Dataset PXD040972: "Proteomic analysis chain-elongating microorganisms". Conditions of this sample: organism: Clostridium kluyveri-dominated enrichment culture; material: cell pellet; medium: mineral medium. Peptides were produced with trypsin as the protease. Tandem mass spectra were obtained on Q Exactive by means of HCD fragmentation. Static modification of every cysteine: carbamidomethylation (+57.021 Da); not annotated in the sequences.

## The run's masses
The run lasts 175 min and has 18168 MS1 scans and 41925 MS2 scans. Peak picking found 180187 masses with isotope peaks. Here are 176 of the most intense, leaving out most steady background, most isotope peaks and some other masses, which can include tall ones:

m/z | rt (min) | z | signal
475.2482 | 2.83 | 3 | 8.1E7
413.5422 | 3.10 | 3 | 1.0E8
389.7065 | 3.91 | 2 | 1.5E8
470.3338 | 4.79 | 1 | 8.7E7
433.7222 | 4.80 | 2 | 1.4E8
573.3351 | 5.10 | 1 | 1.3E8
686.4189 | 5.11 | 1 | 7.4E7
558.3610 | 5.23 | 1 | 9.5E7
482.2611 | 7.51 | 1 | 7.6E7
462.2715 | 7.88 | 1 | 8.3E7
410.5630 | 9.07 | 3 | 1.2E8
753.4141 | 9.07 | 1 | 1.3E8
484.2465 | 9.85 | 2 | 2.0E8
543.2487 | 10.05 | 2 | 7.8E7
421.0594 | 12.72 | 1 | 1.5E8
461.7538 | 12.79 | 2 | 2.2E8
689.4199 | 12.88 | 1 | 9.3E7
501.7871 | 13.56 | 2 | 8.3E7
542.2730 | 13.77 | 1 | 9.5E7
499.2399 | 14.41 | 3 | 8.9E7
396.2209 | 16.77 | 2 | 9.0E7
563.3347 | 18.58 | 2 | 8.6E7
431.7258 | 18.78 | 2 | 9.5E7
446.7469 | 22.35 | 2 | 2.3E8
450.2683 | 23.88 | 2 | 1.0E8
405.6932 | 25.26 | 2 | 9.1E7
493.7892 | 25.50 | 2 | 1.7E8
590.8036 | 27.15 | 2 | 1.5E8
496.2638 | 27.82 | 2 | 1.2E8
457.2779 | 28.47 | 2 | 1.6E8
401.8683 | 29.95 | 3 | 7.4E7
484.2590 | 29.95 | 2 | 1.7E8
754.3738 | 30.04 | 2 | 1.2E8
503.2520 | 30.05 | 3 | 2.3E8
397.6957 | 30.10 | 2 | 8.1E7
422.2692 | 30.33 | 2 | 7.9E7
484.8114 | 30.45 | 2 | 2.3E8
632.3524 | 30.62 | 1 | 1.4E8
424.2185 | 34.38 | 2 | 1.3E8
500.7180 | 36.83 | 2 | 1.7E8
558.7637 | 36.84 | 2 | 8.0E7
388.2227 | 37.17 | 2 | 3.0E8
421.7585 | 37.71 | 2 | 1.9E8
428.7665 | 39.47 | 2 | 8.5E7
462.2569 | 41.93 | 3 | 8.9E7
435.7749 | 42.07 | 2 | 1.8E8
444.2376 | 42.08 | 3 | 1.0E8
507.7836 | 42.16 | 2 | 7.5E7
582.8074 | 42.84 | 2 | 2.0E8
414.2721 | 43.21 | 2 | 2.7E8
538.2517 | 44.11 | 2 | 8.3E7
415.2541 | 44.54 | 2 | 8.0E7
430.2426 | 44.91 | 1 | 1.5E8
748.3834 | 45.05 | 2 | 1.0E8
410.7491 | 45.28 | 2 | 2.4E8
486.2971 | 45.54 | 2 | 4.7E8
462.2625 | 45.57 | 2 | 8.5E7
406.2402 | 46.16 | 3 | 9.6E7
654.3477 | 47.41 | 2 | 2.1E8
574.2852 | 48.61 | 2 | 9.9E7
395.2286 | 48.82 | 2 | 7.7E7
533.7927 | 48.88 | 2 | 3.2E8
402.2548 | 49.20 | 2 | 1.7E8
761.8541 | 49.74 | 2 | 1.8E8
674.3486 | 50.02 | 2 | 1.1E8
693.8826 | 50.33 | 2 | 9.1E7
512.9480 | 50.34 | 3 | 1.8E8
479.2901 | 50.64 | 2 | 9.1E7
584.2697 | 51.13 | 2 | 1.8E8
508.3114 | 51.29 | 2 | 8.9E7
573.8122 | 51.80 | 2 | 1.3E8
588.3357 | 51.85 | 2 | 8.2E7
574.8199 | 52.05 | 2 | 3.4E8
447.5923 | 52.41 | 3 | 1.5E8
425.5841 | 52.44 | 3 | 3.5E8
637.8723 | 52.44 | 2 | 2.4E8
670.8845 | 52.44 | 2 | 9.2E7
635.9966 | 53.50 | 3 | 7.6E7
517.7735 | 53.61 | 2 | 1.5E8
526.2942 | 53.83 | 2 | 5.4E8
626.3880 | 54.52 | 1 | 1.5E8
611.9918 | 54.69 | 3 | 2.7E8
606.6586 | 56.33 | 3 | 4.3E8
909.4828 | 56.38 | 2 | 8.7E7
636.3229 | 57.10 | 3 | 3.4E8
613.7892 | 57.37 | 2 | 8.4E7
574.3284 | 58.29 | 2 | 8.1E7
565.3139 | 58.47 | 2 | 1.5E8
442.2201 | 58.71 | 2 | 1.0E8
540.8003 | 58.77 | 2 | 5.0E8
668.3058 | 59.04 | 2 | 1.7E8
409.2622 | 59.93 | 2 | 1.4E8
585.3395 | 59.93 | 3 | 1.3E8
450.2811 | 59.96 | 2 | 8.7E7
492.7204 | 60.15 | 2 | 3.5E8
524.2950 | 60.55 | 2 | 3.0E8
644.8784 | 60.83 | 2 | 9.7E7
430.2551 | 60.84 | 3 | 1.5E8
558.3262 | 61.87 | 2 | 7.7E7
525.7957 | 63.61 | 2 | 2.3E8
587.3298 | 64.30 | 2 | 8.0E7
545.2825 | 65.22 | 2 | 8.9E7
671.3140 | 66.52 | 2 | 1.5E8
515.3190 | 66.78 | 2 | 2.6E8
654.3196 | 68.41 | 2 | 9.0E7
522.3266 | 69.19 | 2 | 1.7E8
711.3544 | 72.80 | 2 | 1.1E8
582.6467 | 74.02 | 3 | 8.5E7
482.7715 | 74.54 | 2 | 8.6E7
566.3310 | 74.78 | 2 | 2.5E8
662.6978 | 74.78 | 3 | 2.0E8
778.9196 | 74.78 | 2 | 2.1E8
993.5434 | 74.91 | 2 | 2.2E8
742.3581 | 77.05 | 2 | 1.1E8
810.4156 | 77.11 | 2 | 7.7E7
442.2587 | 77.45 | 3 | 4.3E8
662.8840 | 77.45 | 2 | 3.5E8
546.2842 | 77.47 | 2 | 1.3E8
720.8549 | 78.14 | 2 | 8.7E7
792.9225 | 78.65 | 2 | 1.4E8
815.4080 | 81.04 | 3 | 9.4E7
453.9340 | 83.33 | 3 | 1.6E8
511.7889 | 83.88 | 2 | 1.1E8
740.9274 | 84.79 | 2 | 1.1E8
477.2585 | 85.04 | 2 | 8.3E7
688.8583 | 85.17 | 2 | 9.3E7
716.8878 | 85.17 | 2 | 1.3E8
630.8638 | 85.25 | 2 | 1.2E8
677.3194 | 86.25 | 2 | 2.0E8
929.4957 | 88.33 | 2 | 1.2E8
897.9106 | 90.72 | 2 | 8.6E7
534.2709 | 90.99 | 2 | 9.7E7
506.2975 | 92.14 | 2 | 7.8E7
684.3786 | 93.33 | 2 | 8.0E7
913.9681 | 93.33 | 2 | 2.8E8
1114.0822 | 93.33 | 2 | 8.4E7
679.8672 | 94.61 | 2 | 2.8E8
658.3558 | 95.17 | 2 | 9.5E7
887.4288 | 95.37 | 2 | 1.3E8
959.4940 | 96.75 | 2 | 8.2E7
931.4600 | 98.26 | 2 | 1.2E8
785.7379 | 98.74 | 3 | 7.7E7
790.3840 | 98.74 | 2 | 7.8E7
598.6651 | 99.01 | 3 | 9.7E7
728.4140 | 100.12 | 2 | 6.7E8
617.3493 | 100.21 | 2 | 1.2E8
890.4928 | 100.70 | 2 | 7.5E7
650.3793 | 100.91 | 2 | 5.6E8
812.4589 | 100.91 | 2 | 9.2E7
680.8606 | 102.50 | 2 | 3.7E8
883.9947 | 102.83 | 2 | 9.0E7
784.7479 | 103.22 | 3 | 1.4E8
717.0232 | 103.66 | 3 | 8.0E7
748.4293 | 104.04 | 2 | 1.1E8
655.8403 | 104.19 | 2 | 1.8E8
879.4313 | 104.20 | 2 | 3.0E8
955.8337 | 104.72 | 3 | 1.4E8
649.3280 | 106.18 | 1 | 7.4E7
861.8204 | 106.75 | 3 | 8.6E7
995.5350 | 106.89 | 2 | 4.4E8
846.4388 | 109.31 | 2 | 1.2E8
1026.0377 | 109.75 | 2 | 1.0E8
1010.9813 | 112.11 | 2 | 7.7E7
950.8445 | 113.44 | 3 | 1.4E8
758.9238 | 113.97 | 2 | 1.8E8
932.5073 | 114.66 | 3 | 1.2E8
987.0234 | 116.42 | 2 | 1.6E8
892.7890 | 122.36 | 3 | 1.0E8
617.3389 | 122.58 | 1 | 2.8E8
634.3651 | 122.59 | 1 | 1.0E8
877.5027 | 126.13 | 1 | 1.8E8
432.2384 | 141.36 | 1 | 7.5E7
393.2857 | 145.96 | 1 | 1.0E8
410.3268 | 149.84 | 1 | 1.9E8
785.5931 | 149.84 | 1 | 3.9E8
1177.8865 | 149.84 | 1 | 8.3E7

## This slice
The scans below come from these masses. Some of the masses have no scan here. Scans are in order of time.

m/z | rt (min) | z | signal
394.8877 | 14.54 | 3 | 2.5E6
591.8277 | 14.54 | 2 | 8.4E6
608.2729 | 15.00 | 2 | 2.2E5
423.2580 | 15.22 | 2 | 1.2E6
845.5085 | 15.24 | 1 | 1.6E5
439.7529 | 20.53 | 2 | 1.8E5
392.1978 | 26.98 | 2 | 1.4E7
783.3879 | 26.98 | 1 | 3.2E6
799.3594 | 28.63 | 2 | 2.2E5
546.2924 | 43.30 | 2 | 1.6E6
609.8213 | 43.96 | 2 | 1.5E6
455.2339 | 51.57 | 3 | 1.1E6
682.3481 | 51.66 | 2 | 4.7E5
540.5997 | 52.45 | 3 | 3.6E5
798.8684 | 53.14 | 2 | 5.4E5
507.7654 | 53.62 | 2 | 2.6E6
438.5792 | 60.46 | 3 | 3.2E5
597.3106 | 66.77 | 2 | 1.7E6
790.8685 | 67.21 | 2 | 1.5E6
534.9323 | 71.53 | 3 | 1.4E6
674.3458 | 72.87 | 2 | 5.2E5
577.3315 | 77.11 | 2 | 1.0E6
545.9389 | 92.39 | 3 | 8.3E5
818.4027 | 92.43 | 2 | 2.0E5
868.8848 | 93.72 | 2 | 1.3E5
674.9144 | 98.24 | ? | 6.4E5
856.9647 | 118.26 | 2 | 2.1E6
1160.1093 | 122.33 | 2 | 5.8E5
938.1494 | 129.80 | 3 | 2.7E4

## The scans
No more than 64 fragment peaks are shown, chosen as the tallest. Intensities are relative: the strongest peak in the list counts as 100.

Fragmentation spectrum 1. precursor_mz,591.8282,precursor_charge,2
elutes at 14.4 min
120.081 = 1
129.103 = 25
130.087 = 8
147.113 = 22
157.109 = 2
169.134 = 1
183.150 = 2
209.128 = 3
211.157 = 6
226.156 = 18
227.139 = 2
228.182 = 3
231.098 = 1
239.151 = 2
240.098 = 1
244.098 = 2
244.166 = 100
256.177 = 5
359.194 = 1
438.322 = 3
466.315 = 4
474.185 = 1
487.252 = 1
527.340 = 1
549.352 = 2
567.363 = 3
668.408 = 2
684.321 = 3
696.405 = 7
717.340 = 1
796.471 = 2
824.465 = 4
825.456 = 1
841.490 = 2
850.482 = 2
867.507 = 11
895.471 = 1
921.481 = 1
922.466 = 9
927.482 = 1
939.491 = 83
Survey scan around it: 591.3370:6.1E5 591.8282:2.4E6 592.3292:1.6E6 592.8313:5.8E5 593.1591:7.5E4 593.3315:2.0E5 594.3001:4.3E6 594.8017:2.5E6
Proposed peptides:
1. RVPITEQDPK, 0.99
Annotated peaks:
147.11  y1
244.17  y2
359.19  y3
487.25  y4
717.34  y6
927.48  y8
256.18  b2
466.32  b4
567.36  b5
696.41  b6
824.47  b7
939.49  b8
129.10  y1-H2O
130.09  y1-NH3
226.16  y2-H2O
227.14  y2-NH3
239.15  b2-NH3
549.35  b5-H2O
921.48  b8-H2O
922.47  b8-NH3
228.18  a2
438.32  a4
668.41  a6
796.47  a7
231.10  internal TE
474.19  internal TEQD
684.32  internal PITEQD

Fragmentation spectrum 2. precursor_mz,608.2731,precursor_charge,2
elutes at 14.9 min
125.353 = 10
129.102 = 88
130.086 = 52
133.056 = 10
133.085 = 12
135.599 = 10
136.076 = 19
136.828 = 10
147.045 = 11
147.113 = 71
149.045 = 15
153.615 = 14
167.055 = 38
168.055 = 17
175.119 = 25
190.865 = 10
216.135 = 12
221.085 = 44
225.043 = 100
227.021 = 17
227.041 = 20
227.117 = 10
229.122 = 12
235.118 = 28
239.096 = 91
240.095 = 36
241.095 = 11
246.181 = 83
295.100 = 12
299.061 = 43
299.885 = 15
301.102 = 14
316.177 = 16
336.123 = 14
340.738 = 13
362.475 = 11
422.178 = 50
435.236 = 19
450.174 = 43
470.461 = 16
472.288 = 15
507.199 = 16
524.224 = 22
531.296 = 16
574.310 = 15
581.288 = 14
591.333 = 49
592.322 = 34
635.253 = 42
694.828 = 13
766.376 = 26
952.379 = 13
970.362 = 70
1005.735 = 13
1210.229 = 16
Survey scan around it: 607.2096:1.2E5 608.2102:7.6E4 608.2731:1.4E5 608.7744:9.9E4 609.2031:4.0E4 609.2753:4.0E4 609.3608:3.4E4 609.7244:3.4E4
Proposed peptides:
1. [Gln->pyro-Glu]-QSGGHGQYGDVK, 0.90
Annotated peaks:
147.11  y1
246.18  y2
581.29  y5
766.38  y7
450.17  b5
507.20  b6
635.25  b7
970.36  b10
129.10  y1-H2O
130.09  y1-NH3
295.10  b4-H2O
422.18  a5
136.08  immonium Y

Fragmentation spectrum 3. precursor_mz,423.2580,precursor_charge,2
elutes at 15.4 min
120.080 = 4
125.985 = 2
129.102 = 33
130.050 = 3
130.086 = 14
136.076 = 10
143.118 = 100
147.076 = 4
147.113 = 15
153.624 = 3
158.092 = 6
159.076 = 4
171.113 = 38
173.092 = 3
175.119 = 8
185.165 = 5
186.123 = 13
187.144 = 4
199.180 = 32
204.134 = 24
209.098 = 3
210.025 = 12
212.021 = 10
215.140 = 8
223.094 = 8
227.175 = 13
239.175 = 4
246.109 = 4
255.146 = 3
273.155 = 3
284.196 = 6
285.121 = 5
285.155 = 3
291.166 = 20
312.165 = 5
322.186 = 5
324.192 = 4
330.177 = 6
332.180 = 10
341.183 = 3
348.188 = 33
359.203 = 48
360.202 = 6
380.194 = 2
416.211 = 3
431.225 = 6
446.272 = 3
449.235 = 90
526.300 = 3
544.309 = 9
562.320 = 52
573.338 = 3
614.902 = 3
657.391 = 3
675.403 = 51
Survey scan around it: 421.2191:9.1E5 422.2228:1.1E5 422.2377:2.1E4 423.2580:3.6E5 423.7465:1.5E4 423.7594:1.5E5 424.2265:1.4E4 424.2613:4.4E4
Proposed peptides:
1. AVIITGSGK, 0.99
Annotated peaks:
147.11  y1
204.13  y2
291.17  y3
348.19  y4
449.24  y5
562.32  y6
675.40  y7
171.11  b2
284.20  b3
129.10  y1-H2O
130.09  y1-NH3
186.12  y2-H2O
273.16  y3-H2O
330.18  y4-H2O
431.23  y5-H2O
544.31  y6-H2O
657.39  y7-H2O
143.12  a2
159.08  internal TG
187.14  internal IT-CO
199.18  internal II-CO
215.14  internal IT
227.18  internal II
246.11  internal TGS

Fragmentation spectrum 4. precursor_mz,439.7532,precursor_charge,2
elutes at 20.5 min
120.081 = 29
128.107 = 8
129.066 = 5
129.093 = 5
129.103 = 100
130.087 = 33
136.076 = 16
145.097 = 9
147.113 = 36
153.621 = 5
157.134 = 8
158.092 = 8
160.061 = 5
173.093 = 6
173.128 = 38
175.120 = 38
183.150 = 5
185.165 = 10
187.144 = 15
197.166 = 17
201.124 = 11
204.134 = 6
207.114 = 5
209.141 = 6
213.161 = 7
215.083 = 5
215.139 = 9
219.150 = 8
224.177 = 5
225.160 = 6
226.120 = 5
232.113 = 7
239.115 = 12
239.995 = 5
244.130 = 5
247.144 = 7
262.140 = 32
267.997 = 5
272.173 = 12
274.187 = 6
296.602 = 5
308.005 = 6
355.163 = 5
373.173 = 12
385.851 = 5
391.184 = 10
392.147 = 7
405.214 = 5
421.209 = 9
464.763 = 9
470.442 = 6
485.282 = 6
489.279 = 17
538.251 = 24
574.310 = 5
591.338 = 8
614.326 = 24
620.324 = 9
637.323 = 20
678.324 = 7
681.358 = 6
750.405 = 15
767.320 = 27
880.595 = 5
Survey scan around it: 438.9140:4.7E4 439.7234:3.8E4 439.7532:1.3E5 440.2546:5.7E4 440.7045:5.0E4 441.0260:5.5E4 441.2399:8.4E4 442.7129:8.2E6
Proposed peptides:
1. KLVFEDK, 0.98
Annotated peaks:
147.11  y1
262.14  y2
391.18  y3
538.25  y4
637.32  y5
750.41  y6
129.10  y1-H2O
130.09  y1-NH3
244.13  y2-H2O
373.17  y3-H2O
224.18  b2-H2O
225.16  b2-NH3
392.15  internal FED
120.08  immonium F

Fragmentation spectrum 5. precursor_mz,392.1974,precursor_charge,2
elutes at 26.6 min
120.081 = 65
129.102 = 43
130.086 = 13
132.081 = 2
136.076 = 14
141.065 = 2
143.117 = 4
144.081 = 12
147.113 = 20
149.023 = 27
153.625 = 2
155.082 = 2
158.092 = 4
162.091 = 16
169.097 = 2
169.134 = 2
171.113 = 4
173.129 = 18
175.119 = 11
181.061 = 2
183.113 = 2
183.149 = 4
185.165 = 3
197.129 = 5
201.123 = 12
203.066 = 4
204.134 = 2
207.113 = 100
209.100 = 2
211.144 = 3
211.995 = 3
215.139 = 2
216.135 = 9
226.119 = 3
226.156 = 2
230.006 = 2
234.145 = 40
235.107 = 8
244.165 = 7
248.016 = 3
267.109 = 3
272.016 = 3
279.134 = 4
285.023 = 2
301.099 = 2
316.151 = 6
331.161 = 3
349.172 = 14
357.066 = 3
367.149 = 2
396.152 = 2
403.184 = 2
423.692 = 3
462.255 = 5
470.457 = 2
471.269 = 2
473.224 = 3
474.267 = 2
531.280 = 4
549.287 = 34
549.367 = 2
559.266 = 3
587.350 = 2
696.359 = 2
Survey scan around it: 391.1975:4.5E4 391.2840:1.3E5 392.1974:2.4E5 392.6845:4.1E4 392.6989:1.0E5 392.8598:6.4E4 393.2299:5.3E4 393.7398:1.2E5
Proposed peptides:
1. SFSLDSK, 0.99
Annotated peaks:
147.11  y1
234.15  y2
349.17  y3
462.26  y4
549.29  y5
696.36  y6
235.11  b2
129.10  y1-H2O
130.09  y1-NH3
216.14  y2-H2O
331.16  y3-H2O
531.28  y5-H2O
207.11  a2
173.13  internal SL-CO
183.11  internal SL-H2O
201.12  internal SL
203.07  internal DS
316.15  internal SLD
403.18  internal SLDS
120.08  immonium F

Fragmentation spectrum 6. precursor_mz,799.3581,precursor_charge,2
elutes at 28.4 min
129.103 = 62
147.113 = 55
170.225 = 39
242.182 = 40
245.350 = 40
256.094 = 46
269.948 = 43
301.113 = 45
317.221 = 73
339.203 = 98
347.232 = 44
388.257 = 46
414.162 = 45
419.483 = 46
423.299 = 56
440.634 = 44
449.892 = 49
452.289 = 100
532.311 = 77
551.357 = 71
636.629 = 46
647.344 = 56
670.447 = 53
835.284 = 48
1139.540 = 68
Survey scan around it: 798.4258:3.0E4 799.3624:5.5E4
Proposed peptides:
1. GSENATNNYDGSAGIK, 0.90
Annotated peaks:
147.11  y1
317.22  y3
388.26  y4
532.31  y6
647.34  y7
1139.54  y11
129.10  y1-H2O
256.09  b3-H2O

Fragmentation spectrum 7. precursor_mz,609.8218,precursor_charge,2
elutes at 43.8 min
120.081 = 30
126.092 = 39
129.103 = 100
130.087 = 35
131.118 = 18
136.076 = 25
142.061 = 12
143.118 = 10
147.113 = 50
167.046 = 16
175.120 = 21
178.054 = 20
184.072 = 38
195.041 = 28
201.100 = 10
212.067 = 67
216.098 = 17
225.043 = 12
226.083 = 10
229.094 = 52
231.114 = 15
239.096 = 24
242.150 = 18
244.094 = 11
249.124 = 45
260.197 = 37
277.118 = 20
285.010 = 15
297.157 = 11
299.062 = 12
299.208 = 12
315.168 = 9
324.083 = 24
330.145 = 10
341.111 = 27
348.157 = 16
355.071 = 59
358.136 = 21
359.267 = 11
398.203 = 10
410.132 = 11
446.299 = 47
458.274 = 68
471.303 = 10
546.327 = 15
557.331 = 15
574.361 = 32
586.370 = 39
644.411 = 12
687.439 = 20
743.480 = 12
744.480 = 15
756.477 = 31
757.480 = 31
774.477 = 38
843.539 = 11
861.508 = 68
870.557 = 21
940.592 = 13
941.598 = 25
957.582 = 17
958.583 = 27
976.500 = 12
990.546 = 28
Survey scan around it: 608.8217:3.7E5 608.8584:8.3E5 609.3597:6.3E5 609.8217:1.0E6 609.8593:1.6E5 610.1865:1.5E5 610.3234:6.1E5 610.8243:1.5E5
Proposed peptides:
1. NNESSIQSVIK, 0.99
Annotated peaks:
147.11  y1
260.20  y2
359.27  y3
446.30  y4
574.36  y5
687.44  y6
774.48  y7
861.51  y8
990.55  y9
229.09  b2
358.14  b3
129.10  y1-H2O
130.09  y1-NH3
557.33  y5-NH3
212.07  b2-NH3
341.11  b3-NH3
201.10  a2
330.15  a3
297.16  internal QSV-H2O
315.17  internal QSV

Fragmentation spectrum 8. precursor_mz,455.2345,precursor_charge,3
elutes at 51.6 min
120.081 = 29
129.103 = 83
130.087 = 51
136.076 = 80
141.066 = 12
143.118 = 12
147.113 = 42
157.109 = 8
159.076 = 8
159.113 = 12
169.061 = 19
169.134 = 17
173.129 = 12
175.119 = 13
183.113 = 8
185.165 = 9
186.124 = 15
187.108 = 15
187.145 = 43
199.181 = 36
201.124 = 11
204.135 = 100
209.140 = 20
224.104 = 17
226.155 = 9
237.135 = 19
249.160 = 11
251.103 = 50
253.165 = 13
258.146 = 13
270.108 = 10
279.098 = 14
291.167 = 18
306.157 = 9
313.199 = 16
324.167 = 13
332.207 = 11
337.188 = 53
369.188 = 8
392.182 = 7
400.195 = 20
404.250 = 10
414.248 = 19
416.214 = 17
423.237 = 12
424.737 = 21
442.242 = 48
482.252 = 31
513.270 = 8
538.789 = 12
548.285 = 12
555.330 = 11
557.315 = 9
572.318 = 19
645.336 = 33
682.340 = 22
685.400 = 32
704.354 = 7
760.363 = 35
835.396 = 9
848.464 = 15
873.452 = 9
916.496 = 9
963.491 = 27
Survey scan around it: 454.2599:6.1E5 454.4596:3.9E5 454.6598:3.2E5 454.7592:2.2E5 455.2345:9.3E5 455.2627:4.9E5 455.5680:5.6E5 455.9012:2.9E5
Proposed peptides:
1. EGTLDYLRPDGK, 0.99
Annotated peaks:
147.11  y1
204.14  y2
416.21  y4
572.32  y5
685.40  y6
848.46  y7
424.74  y7++
963.49  y8
482.25  y8++
538.79  y9++
129.10  y1-H2O
130.09  y1-NH3
186.12  y2-H2O
187.11  y2-NH3
169.06  b2-H2O
270.11  b3-H2O
159.08  a2
369.19  internal RPD
392.18  internal LDY
548.29  internal DYLR
136.08  immonium Y

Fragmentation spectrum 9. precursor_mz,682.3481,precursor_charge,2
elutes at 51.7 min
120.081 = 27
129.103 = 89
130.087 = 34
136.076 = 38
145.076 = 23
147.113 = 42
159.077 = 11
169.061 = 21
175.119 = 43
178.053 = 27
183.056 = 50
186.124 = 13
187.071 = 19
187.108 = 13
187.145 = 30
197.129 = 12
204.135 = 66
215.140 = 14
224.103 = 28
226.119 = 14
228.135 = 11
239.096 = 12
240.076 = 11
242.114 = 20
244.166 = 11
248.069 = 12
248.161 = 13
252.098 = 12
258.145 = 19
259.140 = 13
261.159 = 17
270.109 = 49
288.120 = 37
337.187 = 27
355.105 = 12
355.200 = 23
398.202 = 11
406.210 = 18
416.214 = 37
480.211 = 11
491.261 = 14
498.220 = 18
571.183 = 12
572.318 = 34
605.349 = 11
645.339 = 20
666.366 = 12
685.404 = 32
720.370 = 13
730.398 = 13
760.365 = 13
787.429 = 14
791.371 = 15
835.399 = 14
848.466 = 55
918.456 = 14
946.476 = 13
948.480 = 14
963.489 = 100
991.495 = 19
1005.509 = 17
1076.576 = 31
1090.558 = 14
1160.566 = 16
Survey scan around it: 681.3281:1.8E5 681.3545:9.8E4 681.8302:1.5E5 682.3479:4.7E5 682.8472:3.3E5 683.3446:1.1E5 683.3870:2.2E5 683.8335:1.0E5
The same neutral mass as scan 8, in a different charge state and at about the same time. The peaks in common include that scan's y1, y2, y4, y5, y6, y7 and y8.
Proposed peptides:
1. EGTLDYLRPDGK, 0.99
Annotated peaks:
147.11  y1
204.14  y2
416.21  y4
572.32  y5
685.40  y6
848.47  y7
963.49  y8
1076.58  y9
187.07  b2
288.12  b3
948.48  b8
1160.57  b10
129.10  y1-H2O
130.09  y1-NH3
186.12  y2-H2O
187.11  y2-NH3
398.20  y4-H2O
946.48  y8-NH3
169.06  b2-H2O
270.11  b3-H2O
498.22  b5-H2O
159.08  a2
187.15  internal TL-CO
197.13  internal TL-H2O
215.14  internal TL
136.08  immonium Y

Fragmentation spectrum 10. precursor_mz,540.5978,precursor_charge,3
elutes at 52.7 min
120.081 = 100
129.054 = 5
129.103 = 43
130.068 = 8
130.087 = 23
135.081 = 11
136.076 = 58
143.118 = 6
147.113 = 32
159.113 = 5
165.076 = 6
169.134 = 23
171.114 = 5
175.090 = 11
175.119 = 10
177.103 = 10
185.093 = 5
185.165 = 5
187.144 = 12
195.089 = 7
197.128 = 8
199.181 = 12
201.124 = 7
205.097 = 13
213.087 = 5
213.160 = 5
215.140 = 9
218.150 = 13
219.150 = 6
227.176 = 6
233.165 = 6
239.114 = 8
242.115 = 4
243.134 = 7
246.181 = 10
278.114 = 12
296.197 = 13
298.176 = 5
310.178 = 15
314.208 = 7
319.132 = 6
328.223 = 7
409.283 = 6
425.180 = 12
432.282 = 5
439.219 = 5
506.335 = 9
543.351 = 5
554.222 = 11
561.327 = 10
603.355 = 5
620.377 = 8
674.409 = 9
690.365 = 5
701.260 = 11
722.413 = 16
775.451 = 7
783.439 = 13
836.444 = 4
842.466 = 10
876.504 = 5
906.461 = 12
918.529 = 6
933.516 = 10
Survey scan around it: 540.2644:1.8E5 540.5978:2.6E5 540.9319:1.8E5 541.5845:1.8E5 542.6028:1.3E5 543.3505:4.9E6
Proposed peptides:
1. THDAEM[Oxidation]PVGIIEYK via the M+1 peak, 0.99
Annotated peaks:
147.11  y1
310.18  y2
439.22  y3
722.41  y6
918.53  y8
239.11  b2
425.18  b4
554.22  b5
701.26  b6
129.10  y1-H2O
130.09  y1-NH3
136.08  immonium Y

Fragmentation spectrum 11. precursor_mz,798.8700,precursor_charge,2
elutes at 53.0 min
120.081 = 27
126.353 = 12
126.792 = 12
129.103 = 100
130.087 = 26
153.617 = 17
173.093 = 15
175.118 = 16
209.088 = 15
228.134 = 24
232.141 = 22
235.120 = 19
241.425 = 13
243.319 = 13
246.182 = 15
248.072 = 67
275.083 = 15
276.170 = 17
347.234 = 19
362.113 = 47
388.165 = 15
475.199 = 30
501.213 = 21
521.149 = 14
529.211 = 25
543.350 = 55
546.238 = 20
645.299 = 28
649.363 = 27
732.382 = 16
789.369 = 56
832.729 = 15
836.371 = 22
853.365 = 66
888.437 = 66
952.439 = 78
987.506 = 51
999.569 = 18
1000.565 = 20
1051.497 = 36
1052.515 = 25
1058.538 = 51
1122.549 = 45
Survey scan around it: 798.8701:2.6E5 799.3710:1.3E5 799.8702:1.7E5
Proposed peptides:
1. SCNLAVVGCTGM[Oxidation]VGR, 0.99
Annotated peaks:
175.12  y1
232.14  y2
853.37  y8
952.44  y9
1051.50  y10
1122.55  y11
248.07  b2
362.11  b3
475.20  b4
546.24  b5
645.30  b6
789.37  y8-CH4SO
888.44  y9-CH4SO
987.51  y10-CH4SO
1058.54  y11-CH4SO
529.21  b5-NH3
388.17  internal CNL

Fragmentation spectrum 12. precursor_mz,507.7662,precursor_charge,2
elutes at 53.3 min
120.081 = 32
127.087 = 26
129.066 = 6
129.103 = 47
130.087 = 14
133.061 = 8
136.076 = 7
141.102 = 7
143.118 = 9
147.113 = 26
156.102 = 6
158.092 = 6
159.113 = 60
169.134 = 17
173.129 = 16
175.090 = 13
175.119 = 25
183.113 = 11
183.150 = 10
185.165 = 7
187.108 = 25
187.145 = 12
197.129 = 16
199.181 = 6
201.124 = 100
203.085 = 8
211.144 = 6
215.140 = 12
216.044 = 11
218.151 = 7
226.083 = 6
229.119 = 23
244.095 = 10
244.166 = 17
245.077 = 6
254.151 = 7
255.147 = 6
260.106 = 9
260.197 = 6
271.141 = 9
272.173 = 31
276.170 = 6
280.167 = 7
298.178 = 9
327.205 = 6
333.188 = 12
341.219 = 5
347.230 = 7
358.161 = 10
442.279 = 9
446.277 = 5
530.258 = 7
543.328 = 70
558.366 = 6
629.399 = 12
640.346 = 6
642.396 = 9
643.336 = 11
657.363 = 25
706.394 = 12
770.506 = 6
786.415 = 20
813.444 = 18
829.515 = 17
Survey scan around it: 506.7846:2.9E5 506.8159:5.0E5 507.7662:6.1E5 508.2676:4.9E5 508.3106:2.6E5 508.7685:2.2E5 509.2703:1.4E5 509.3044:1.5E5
Proposed peptides:
1. DLENPLGTR, 0.99
Annotated peaks:
175.12  y1
276.17  y2
333.19  y3
446.28  y4
543.33  y5
657.36  y6
786.42  y7
229.12  b2
358.16  b3
158.09  y1-NH3
640.35  y6-NH3
201.12  a2

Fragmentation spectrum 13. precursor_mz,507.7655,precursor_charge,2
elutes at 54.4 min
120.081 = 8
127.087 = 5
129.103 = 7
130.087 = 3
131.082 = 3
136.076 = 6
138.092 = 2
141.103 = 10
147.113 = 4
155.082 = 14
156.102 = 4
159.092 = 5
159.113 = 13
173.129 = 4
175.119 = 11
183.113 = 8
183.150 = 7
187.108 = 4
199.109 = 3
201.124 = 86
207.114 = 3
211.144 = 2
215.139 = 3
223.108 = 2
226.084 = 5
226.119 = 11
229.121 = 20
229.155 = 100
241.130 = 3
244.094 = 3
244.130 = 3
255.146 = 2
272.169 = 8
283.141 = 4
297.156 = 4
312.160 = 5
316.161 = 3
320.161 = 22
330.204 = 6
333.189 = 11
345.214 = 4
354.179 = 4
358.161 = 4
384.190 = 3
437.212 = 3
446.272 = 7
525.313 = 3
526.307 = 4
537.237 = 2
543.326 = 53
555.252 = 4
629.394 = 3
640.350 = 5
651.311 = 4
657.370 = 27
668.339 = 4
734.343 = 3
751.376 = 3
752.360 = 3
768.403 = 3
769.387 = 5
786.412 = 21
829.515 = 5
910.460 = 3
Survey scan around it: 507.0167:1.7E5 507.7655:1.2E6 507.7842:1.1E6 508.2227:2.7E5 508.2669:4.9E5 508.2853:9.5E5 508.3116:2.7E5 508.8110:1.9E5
Same precursor as scan 12. Recurring here: that scan's b2, b3, y1, y3, y4, y5, y6 and y7.
Proposed peptides:
1. DLENPLGTR, 0.99
Annotated peaks:
175.12  y1
333.19  y3
446.27  y4
543.33  y5
272.17  y5++
657.37  y6
786.41  y7
229.12  b2
358.16  b3
316.16  y3-NH3
525.31  y5-H2O
768.40  y7-H2O
769.39  y7-NH3
201.12  a2
183.15  internal PL-CO
211.14  internal PL
226.08  internal EN-H2O
244.09  internal EN

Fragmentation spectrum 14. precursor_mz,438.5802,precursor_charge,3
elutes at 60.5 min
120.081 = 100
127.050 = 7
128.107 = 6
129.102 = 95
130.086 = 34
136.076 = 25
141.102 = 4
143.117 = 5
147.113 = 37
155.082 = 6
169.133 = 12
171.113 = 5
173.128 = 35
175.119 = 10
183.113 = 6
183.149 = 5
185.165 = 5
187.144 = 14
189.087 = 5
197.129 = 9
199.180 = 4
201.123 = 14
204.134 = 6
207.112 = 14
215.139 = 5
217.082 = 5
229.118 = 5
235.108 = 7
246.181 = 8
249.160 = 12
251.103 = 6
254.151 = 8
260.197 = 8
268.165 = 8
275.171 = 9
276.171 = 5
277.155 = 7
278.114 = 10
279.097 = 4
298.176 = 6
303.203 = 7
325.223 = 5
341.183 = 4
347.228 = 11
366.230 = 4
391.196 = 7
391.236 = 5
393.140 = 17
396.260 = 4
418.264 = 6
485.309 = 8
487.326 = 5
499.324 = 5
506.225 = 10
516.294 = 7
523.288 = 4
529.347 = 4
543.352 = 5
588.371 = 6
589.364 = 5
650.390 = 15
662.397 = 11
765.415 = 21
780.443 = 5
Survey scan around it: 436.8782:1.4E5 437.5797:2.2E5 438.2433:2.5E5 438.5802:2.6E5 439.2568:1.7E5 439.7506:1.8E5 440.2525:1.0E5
Proposed peptides:
1. SISFVNHQILR, 0.50
Annotated peaks:
175.12  y1
529.35  y4
780.44  y6
201.12  b2
183.11  b2-H2O
173.13  a2
120.08  immonium F

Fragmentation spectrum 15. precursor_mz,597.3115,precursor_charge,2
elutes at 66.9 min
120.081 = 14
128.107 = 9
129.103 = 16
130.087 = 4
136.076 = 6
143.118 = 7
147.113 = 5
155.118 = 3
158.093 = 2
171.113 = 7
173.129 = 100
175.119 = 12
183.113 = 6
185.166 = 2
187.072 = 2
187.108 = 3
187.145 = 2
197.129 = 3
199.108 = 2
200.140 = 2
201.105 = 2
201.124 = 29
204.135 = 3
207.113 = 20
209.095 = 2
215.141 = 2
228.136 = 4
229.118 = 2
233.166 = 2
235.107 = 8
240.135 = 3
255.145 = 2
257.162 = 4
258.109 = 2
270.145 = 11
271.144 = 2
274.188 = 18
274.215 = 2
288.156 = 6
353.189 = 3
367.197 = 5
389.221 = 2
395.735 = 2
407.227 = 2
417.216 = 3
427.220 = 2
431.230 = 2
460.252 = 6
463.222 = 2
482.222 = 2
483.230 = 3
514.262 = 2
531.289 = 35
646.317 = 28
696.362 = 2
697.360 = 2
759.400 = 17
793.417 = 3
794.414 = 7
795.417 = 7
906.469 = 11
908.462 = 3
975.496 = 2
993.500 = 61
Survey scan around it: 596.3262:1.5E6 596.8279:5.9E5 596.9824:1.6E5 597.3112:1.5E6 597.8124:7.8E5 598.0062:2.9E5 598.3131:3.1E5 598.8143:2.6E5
Proposed peptides:
1. TVSFIDAGEVR, 0.99
Annotated peaks:
175.12  y1
274.19  y2
460.25  y4
531.29  y5
646.32  y6
759.40  y7
906.47  y8
993.50  y9
201.12  b2
288.16  b3
158.09  y1-NH3
257.16  y2-NH3
514.26  y5-NH3
975.50  y9-H2O
183.11  b2-H2O
270.15  b3-H2O
417.22  b4-H2O
173.13  a2
187.07  internal DA
187.11  internal VS
207.11  internal SF-CO
229.12  internal ID
235.11  internal SF
258.11  internal AGE
463.22  internal SFID
120.08  immonium F

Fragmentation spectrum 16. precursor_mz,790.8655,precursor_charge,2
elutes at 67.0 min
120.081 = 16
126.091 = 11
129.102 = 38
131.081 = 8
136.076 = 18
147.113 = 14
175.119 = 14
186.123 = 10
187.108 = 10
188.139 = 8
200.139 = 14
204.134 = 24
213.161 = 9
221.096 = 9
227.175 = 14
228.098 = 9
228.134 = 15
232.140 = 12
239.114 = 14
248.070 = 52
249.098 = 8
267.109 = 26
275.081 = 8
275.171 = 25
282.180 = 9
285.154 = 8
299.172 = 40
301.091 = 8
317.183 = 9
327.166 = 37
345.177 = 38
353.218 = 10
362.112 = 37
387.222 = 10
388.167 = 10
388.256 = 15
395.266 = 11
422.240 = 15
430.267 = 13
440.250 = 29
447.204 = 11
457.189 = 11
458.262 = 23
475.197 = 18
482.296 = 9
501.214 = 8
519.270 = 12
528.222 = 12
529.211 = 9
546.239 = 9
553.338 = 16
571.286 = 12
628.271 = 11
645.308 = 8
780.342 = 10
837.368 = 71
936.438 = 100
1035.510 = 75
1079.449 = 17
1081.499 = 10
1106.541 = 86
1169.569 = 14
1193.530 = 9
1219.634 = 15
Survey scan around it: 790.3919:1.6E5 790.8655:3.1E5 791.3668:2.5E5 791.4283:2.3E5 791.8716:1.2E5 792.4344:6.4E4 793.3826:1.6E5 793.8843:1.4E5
Compared with scan 11, the neutral mass is about 16.01 Da lighter. Shared peaks include that scan's b2, b3, b4, b5, b6, y1 and y2. Shifted by that mass: scan 11's y8 to 837.37, y9 to 936.44, y10 to 1035.51, y11 to 1106.54.
Proposed peptides:
1. SCNLAVVGCTGMVGR, 0.90
Annotated peaks:
175.12  y1
232.14  y2
519.27  y5
780.34  y7
837.37  y8
936.44  y9
1035.51  y10
1106.54  y11
1219.63  y12
248.07  b2
362.11  b3
475.20  b4
546.24  b5
645.31  b6
457.19  b4-H2O
528.22  b5-H2O
529.21  b5-NH3
628.27  b6-NH3
447.20  a4
200.14  internal NL-CO
228.13  internal NL
275.08  internal CN
299.17  internal NLA
388.17  internal CNL

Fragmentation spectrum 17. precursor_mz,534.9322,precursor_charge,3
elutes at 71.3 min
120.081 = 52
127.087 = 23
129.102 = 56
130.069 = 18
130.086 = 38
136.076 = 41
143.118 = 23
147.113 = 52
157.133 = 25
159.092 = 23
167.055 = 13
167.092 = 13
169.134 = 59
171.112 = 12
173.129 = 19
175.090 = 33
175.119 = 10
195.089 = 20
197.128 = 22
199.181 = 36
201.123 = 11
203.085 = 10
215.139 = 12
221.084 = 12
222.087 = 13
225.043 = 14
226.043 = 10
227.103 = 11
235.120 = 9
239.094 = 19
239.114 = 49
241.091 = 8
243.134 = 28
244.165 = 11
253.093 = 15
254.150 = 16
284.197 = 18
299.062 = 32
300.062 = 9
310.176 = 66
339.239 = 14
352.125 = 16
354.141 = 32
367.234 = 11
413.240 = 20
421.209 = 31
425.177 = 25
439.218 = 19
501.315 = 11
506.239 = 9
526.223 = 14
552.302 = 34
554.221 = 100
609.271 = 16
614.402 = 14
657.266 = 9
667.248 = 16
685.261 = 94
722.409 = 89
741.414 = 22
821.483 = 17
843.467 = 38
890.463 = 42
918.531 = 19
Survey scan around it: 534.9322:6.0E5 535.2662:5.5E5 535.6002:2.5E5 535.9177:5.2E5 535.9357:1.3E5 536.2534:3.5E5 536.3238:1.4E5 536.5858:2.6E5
Proposed peptides:
1. THDAEMPVGIIEYK, 0.99
Annotated peaks:
147.11  y1
310.18  y2
439.22  y3
552.30  y4
722.41  y6
821.48  y7
918.53  y8
239.11  b2
354.14  b3
425.18  b4
554.22  b5
685.26  b6
129.10  y1-H2O
130.09  y1-NH3
421.21  y3-H2O
667.25  b6-H2O
526.22  a5
657.27  a6
143.12  internal GI-CO
169.13  internal PV-CO
171.11  internal GI
197.13  internal PV
215.14  internal IE-CO
243.13  internal IE
253.09  internal HD
254.15  internal PVG
284.20  internal GII
367.23  internal PVGI
413.24  internal GIIE
136.08  immonium Y

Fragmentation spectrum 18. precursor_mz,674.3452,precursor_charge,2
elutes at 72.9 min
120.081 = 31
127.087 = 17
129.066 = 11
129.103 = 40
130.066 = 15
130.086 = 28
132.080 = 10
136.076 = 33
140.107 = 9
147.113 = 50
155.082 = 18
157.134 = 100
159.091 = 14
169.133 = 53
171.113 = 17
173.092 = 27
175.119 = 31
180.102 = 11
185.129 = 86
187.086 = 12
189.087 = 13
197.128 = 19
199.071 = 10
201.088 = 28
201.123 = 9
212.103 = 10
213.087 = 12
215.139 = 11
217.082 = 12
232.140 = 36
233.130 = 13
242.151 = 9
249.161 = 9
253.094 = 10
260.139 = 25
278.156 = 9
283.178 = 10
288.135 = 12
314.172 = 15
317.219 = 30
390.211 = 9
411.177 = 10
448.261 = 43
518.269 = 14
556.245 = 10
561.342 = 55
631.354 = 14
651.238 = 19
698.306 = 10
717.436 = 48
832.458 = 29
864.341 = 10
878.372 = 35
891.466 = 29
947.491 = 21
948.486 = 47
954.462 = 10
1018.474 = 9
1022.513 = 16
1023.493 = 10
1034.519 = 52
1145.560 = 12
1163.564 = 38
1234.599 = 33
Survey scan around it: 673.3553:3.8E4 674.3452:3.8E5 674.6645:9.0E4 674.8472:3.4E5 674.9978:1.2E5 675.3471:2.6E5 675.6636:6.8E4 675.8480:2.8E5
Proposed peptides:
1. IAESDDGVLMGIK, 0.99
Annotated peaks:
147.11  y1
317.22  y3
448.26  y4
561.34  y5
717.44  y7
832.46  y8
947.49  y9
1034.52  y10
1163.56  y11
1234.60  y12
185.13  b2
314.17  b3
129.10  y1-H2O
130.09  y1-NH3
1145.56  y11-H2O
157.13  a2
171.11  internal GI
173.09  internal AE-CO
189.09  internal ES-CO
199.07  internal ES-H2O
201.09  internal AE
217.08  internal ES

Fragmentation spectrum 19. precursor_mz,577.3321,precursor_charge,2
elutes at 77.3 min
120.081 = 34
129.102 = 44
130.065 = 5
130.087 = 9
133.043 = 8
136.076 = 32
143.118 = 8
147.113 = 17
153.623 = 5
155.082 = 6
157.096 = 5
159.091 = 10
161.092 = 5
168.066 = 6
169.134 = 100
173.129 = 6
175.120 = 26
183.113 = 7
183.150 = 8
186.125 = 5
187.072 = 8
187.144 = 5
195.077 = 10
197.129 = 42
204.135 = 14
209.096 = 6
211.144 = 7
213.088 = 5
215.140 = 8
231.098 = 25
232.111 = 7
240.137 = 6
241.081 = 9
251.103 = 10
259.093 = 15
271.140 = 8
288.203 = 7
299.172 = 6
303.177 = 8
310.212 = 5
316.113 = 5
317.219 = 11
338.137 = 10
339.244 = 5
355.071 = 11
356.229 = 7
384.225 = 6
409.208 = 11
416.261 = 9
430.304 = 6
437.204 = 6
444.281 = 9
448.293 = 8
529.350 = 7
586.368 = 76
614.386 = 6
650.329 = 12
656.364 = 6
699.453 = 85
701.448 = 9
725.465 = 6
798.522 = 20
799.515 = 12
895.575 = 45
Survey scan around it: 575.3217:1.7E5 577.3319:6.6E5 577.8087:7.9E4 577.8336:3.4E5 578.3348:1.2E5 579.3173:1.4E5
Proposed peptides:
1. EEPVLGIQLR, 0.99
Annotated peaks:
175.12  y1
288.20  y2
416.26  y3
529.35  y4
586.37  y5
699.45  y6
798.52  y7
895.58  y8
448.29  y8++
259.09  b2
241.08  b2-H2O
338.14  b3-H2O
437.20  b4-H2O
231.10  a2
299.17  internal GIQ
310.21  internal PVL

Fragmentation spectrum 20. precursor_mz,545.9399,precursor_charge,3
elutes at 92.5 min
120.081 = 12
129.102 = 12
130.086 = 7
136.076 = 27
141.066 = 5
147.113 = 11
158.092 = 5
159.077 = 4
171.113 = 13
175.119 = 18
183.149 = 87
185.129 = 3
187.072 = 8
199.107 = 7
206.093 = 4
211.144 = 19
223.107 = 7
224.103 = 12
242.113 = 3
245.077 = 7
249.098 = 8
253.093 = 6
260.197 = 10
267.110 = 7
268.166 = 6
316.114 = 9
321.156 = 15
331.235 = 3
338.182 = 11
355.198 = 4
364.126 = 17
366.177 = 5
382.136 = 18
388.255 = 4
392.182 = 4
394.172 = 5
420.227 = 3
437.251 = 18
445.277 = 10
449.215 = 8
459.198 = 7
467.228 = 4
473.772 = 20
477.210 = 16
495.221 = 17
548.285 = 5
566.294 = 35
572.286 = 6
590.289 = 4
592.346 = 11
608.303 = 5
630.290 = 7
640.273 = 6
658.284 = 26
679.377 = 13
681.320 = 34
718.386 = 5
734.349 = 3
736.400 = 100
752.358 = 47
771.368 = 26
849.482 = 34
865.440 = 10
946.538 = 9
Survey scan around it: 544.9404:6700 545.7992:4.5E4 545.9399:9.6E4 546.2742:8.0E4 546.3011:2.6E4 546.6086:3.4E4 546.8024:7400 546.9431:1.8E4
Proposed peptides:
1. EHDLYLIADEVYR, 0.99
Annotated peaks:
175.12  y1
338.18  y2
437.25  y3
566.29  y4
681.32  y5
752.36  y6
865.44  y7
267.11  b2
382.14  b3
495.22  b4
658.28  b5
771.37  b6
158.09  y1-NH3
321.16  y2-NH3
420.23  y3-NH3
548.29  y4-H2O
734.35  y6-H2O
249.10  b2-H2O
364.13  b3-H2O
477.21  b4-H2O
640.27  b5-H2O
467.23  a4
630.29  a5
159.08  internal AD-CO
185.13  internal IA
187.07  internal AD
245.08  internal DE
253.09  internal HD
316.11  internal ADE
366.18  internal HDL
392.18  internal DLY
136.08  immonium Y

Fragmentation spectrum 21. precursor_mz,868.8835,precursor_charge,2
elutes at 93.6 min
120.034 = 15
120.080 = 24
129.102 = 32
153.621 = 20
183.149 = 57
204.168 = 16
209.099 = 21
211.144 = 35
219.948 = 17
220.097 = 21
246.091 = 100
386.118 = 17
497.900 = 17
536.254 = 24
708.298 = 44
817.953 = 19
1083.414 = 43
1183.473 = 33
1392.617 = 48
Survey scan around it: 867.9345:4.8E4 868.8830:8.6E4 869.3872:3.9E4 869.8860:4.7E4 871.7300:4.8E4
Proposed peptides:
1. MNVPLVEMDGDEMTR, 0.90
Annotated peaks:
536.25  y4
708.30  y6
1083.41  y9
1392.62  y12
246.09  b2
183.15  internal PL-CO
211.14  internal PL

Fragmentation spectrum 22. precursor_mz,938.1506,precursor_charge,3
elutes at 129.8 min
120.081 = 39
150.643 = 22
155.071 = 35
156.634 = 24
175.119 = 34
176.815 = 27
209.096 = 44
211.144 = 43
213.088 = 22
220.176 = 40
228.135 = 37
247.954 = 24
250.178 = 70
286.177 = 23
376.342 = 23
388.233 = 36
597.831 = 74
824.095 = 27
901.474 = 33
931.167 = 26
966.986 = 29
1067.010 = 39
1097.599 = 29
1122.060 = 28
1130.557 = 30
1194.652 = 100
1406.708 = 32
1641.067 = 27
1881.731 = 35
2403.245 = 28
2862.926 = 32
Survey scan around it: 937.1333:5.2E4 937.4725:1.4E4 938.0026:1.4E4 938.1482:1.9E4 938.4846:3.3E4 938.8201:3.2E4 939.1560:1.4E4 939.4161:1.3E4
Proposed peptides:
1. INVDYEIFAEIVPDPPVDIVAN[Deamidated]GVGR, 0.85
Annotated peaks:
175.12  y1
388.23  y4
901.47  y9
1097.60  y11
1194.65  y12
597.83  y12++
228.14  b2
1406.71  b12
120.08  immonium F

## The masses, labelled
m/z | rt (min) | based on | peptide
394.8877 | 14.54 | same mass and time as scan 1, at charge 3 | RVPITEQDPK
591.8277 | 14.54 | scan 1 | RVPITEQDPK
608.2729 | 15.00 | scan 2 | [Gln->pyro-Glu]-QSGGHGQYGDVK
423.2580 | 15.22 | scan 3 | AVIITGSGK
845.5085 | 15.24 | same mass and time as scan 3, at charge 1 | AVIITGSGK
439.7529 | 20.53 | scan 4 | KLVFEDK
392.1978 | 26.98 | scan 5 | SFSLDSK
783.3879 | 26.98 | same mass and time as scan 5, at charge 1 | SFSLDSK
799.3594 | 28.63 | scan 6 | GSENATNNYDGSAGIK
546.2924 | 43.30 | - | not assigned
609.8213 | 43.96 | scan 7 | NNESSIQSVIK
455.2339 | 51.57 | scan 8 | EGTLDYLRPDGK
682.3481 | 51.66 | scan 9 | EGTLDYLRPDGK
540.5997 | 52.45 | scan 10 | THDAEM[Oxidation]PVGIIEYK via the M+1 peak
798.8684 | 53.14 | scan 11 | SCNLAVVGCTGM[Oxidation]VGR
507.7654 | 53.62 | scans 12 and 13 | DLENPLGTR
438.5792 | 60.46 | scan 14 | SISFVNHQILR (uncertain)
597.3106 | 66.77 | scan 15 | TVSFIDAGEVR
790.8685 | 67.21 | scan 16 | SCNLAVVGCTGMVGR
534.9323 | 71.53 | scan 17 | THDAEMPVGIIEYK
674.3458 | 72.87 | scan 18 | IAESDDGVLMGIK
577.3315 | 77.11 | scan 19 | EEPVLGIQLR
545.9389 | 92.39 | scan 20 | EHDLYLIADEVYR
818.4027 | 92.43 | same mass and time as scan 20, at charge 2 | EHDLYLIADEVYR
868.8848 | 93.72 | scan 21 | MNVPLVEMDGDEMTR
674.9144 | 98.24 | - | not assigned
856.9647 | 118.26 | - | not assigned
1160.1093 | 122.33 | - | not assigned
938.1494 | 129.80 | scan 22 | INVDYEIFAEIVPDPPVDIVAN[Deamidated]GVGR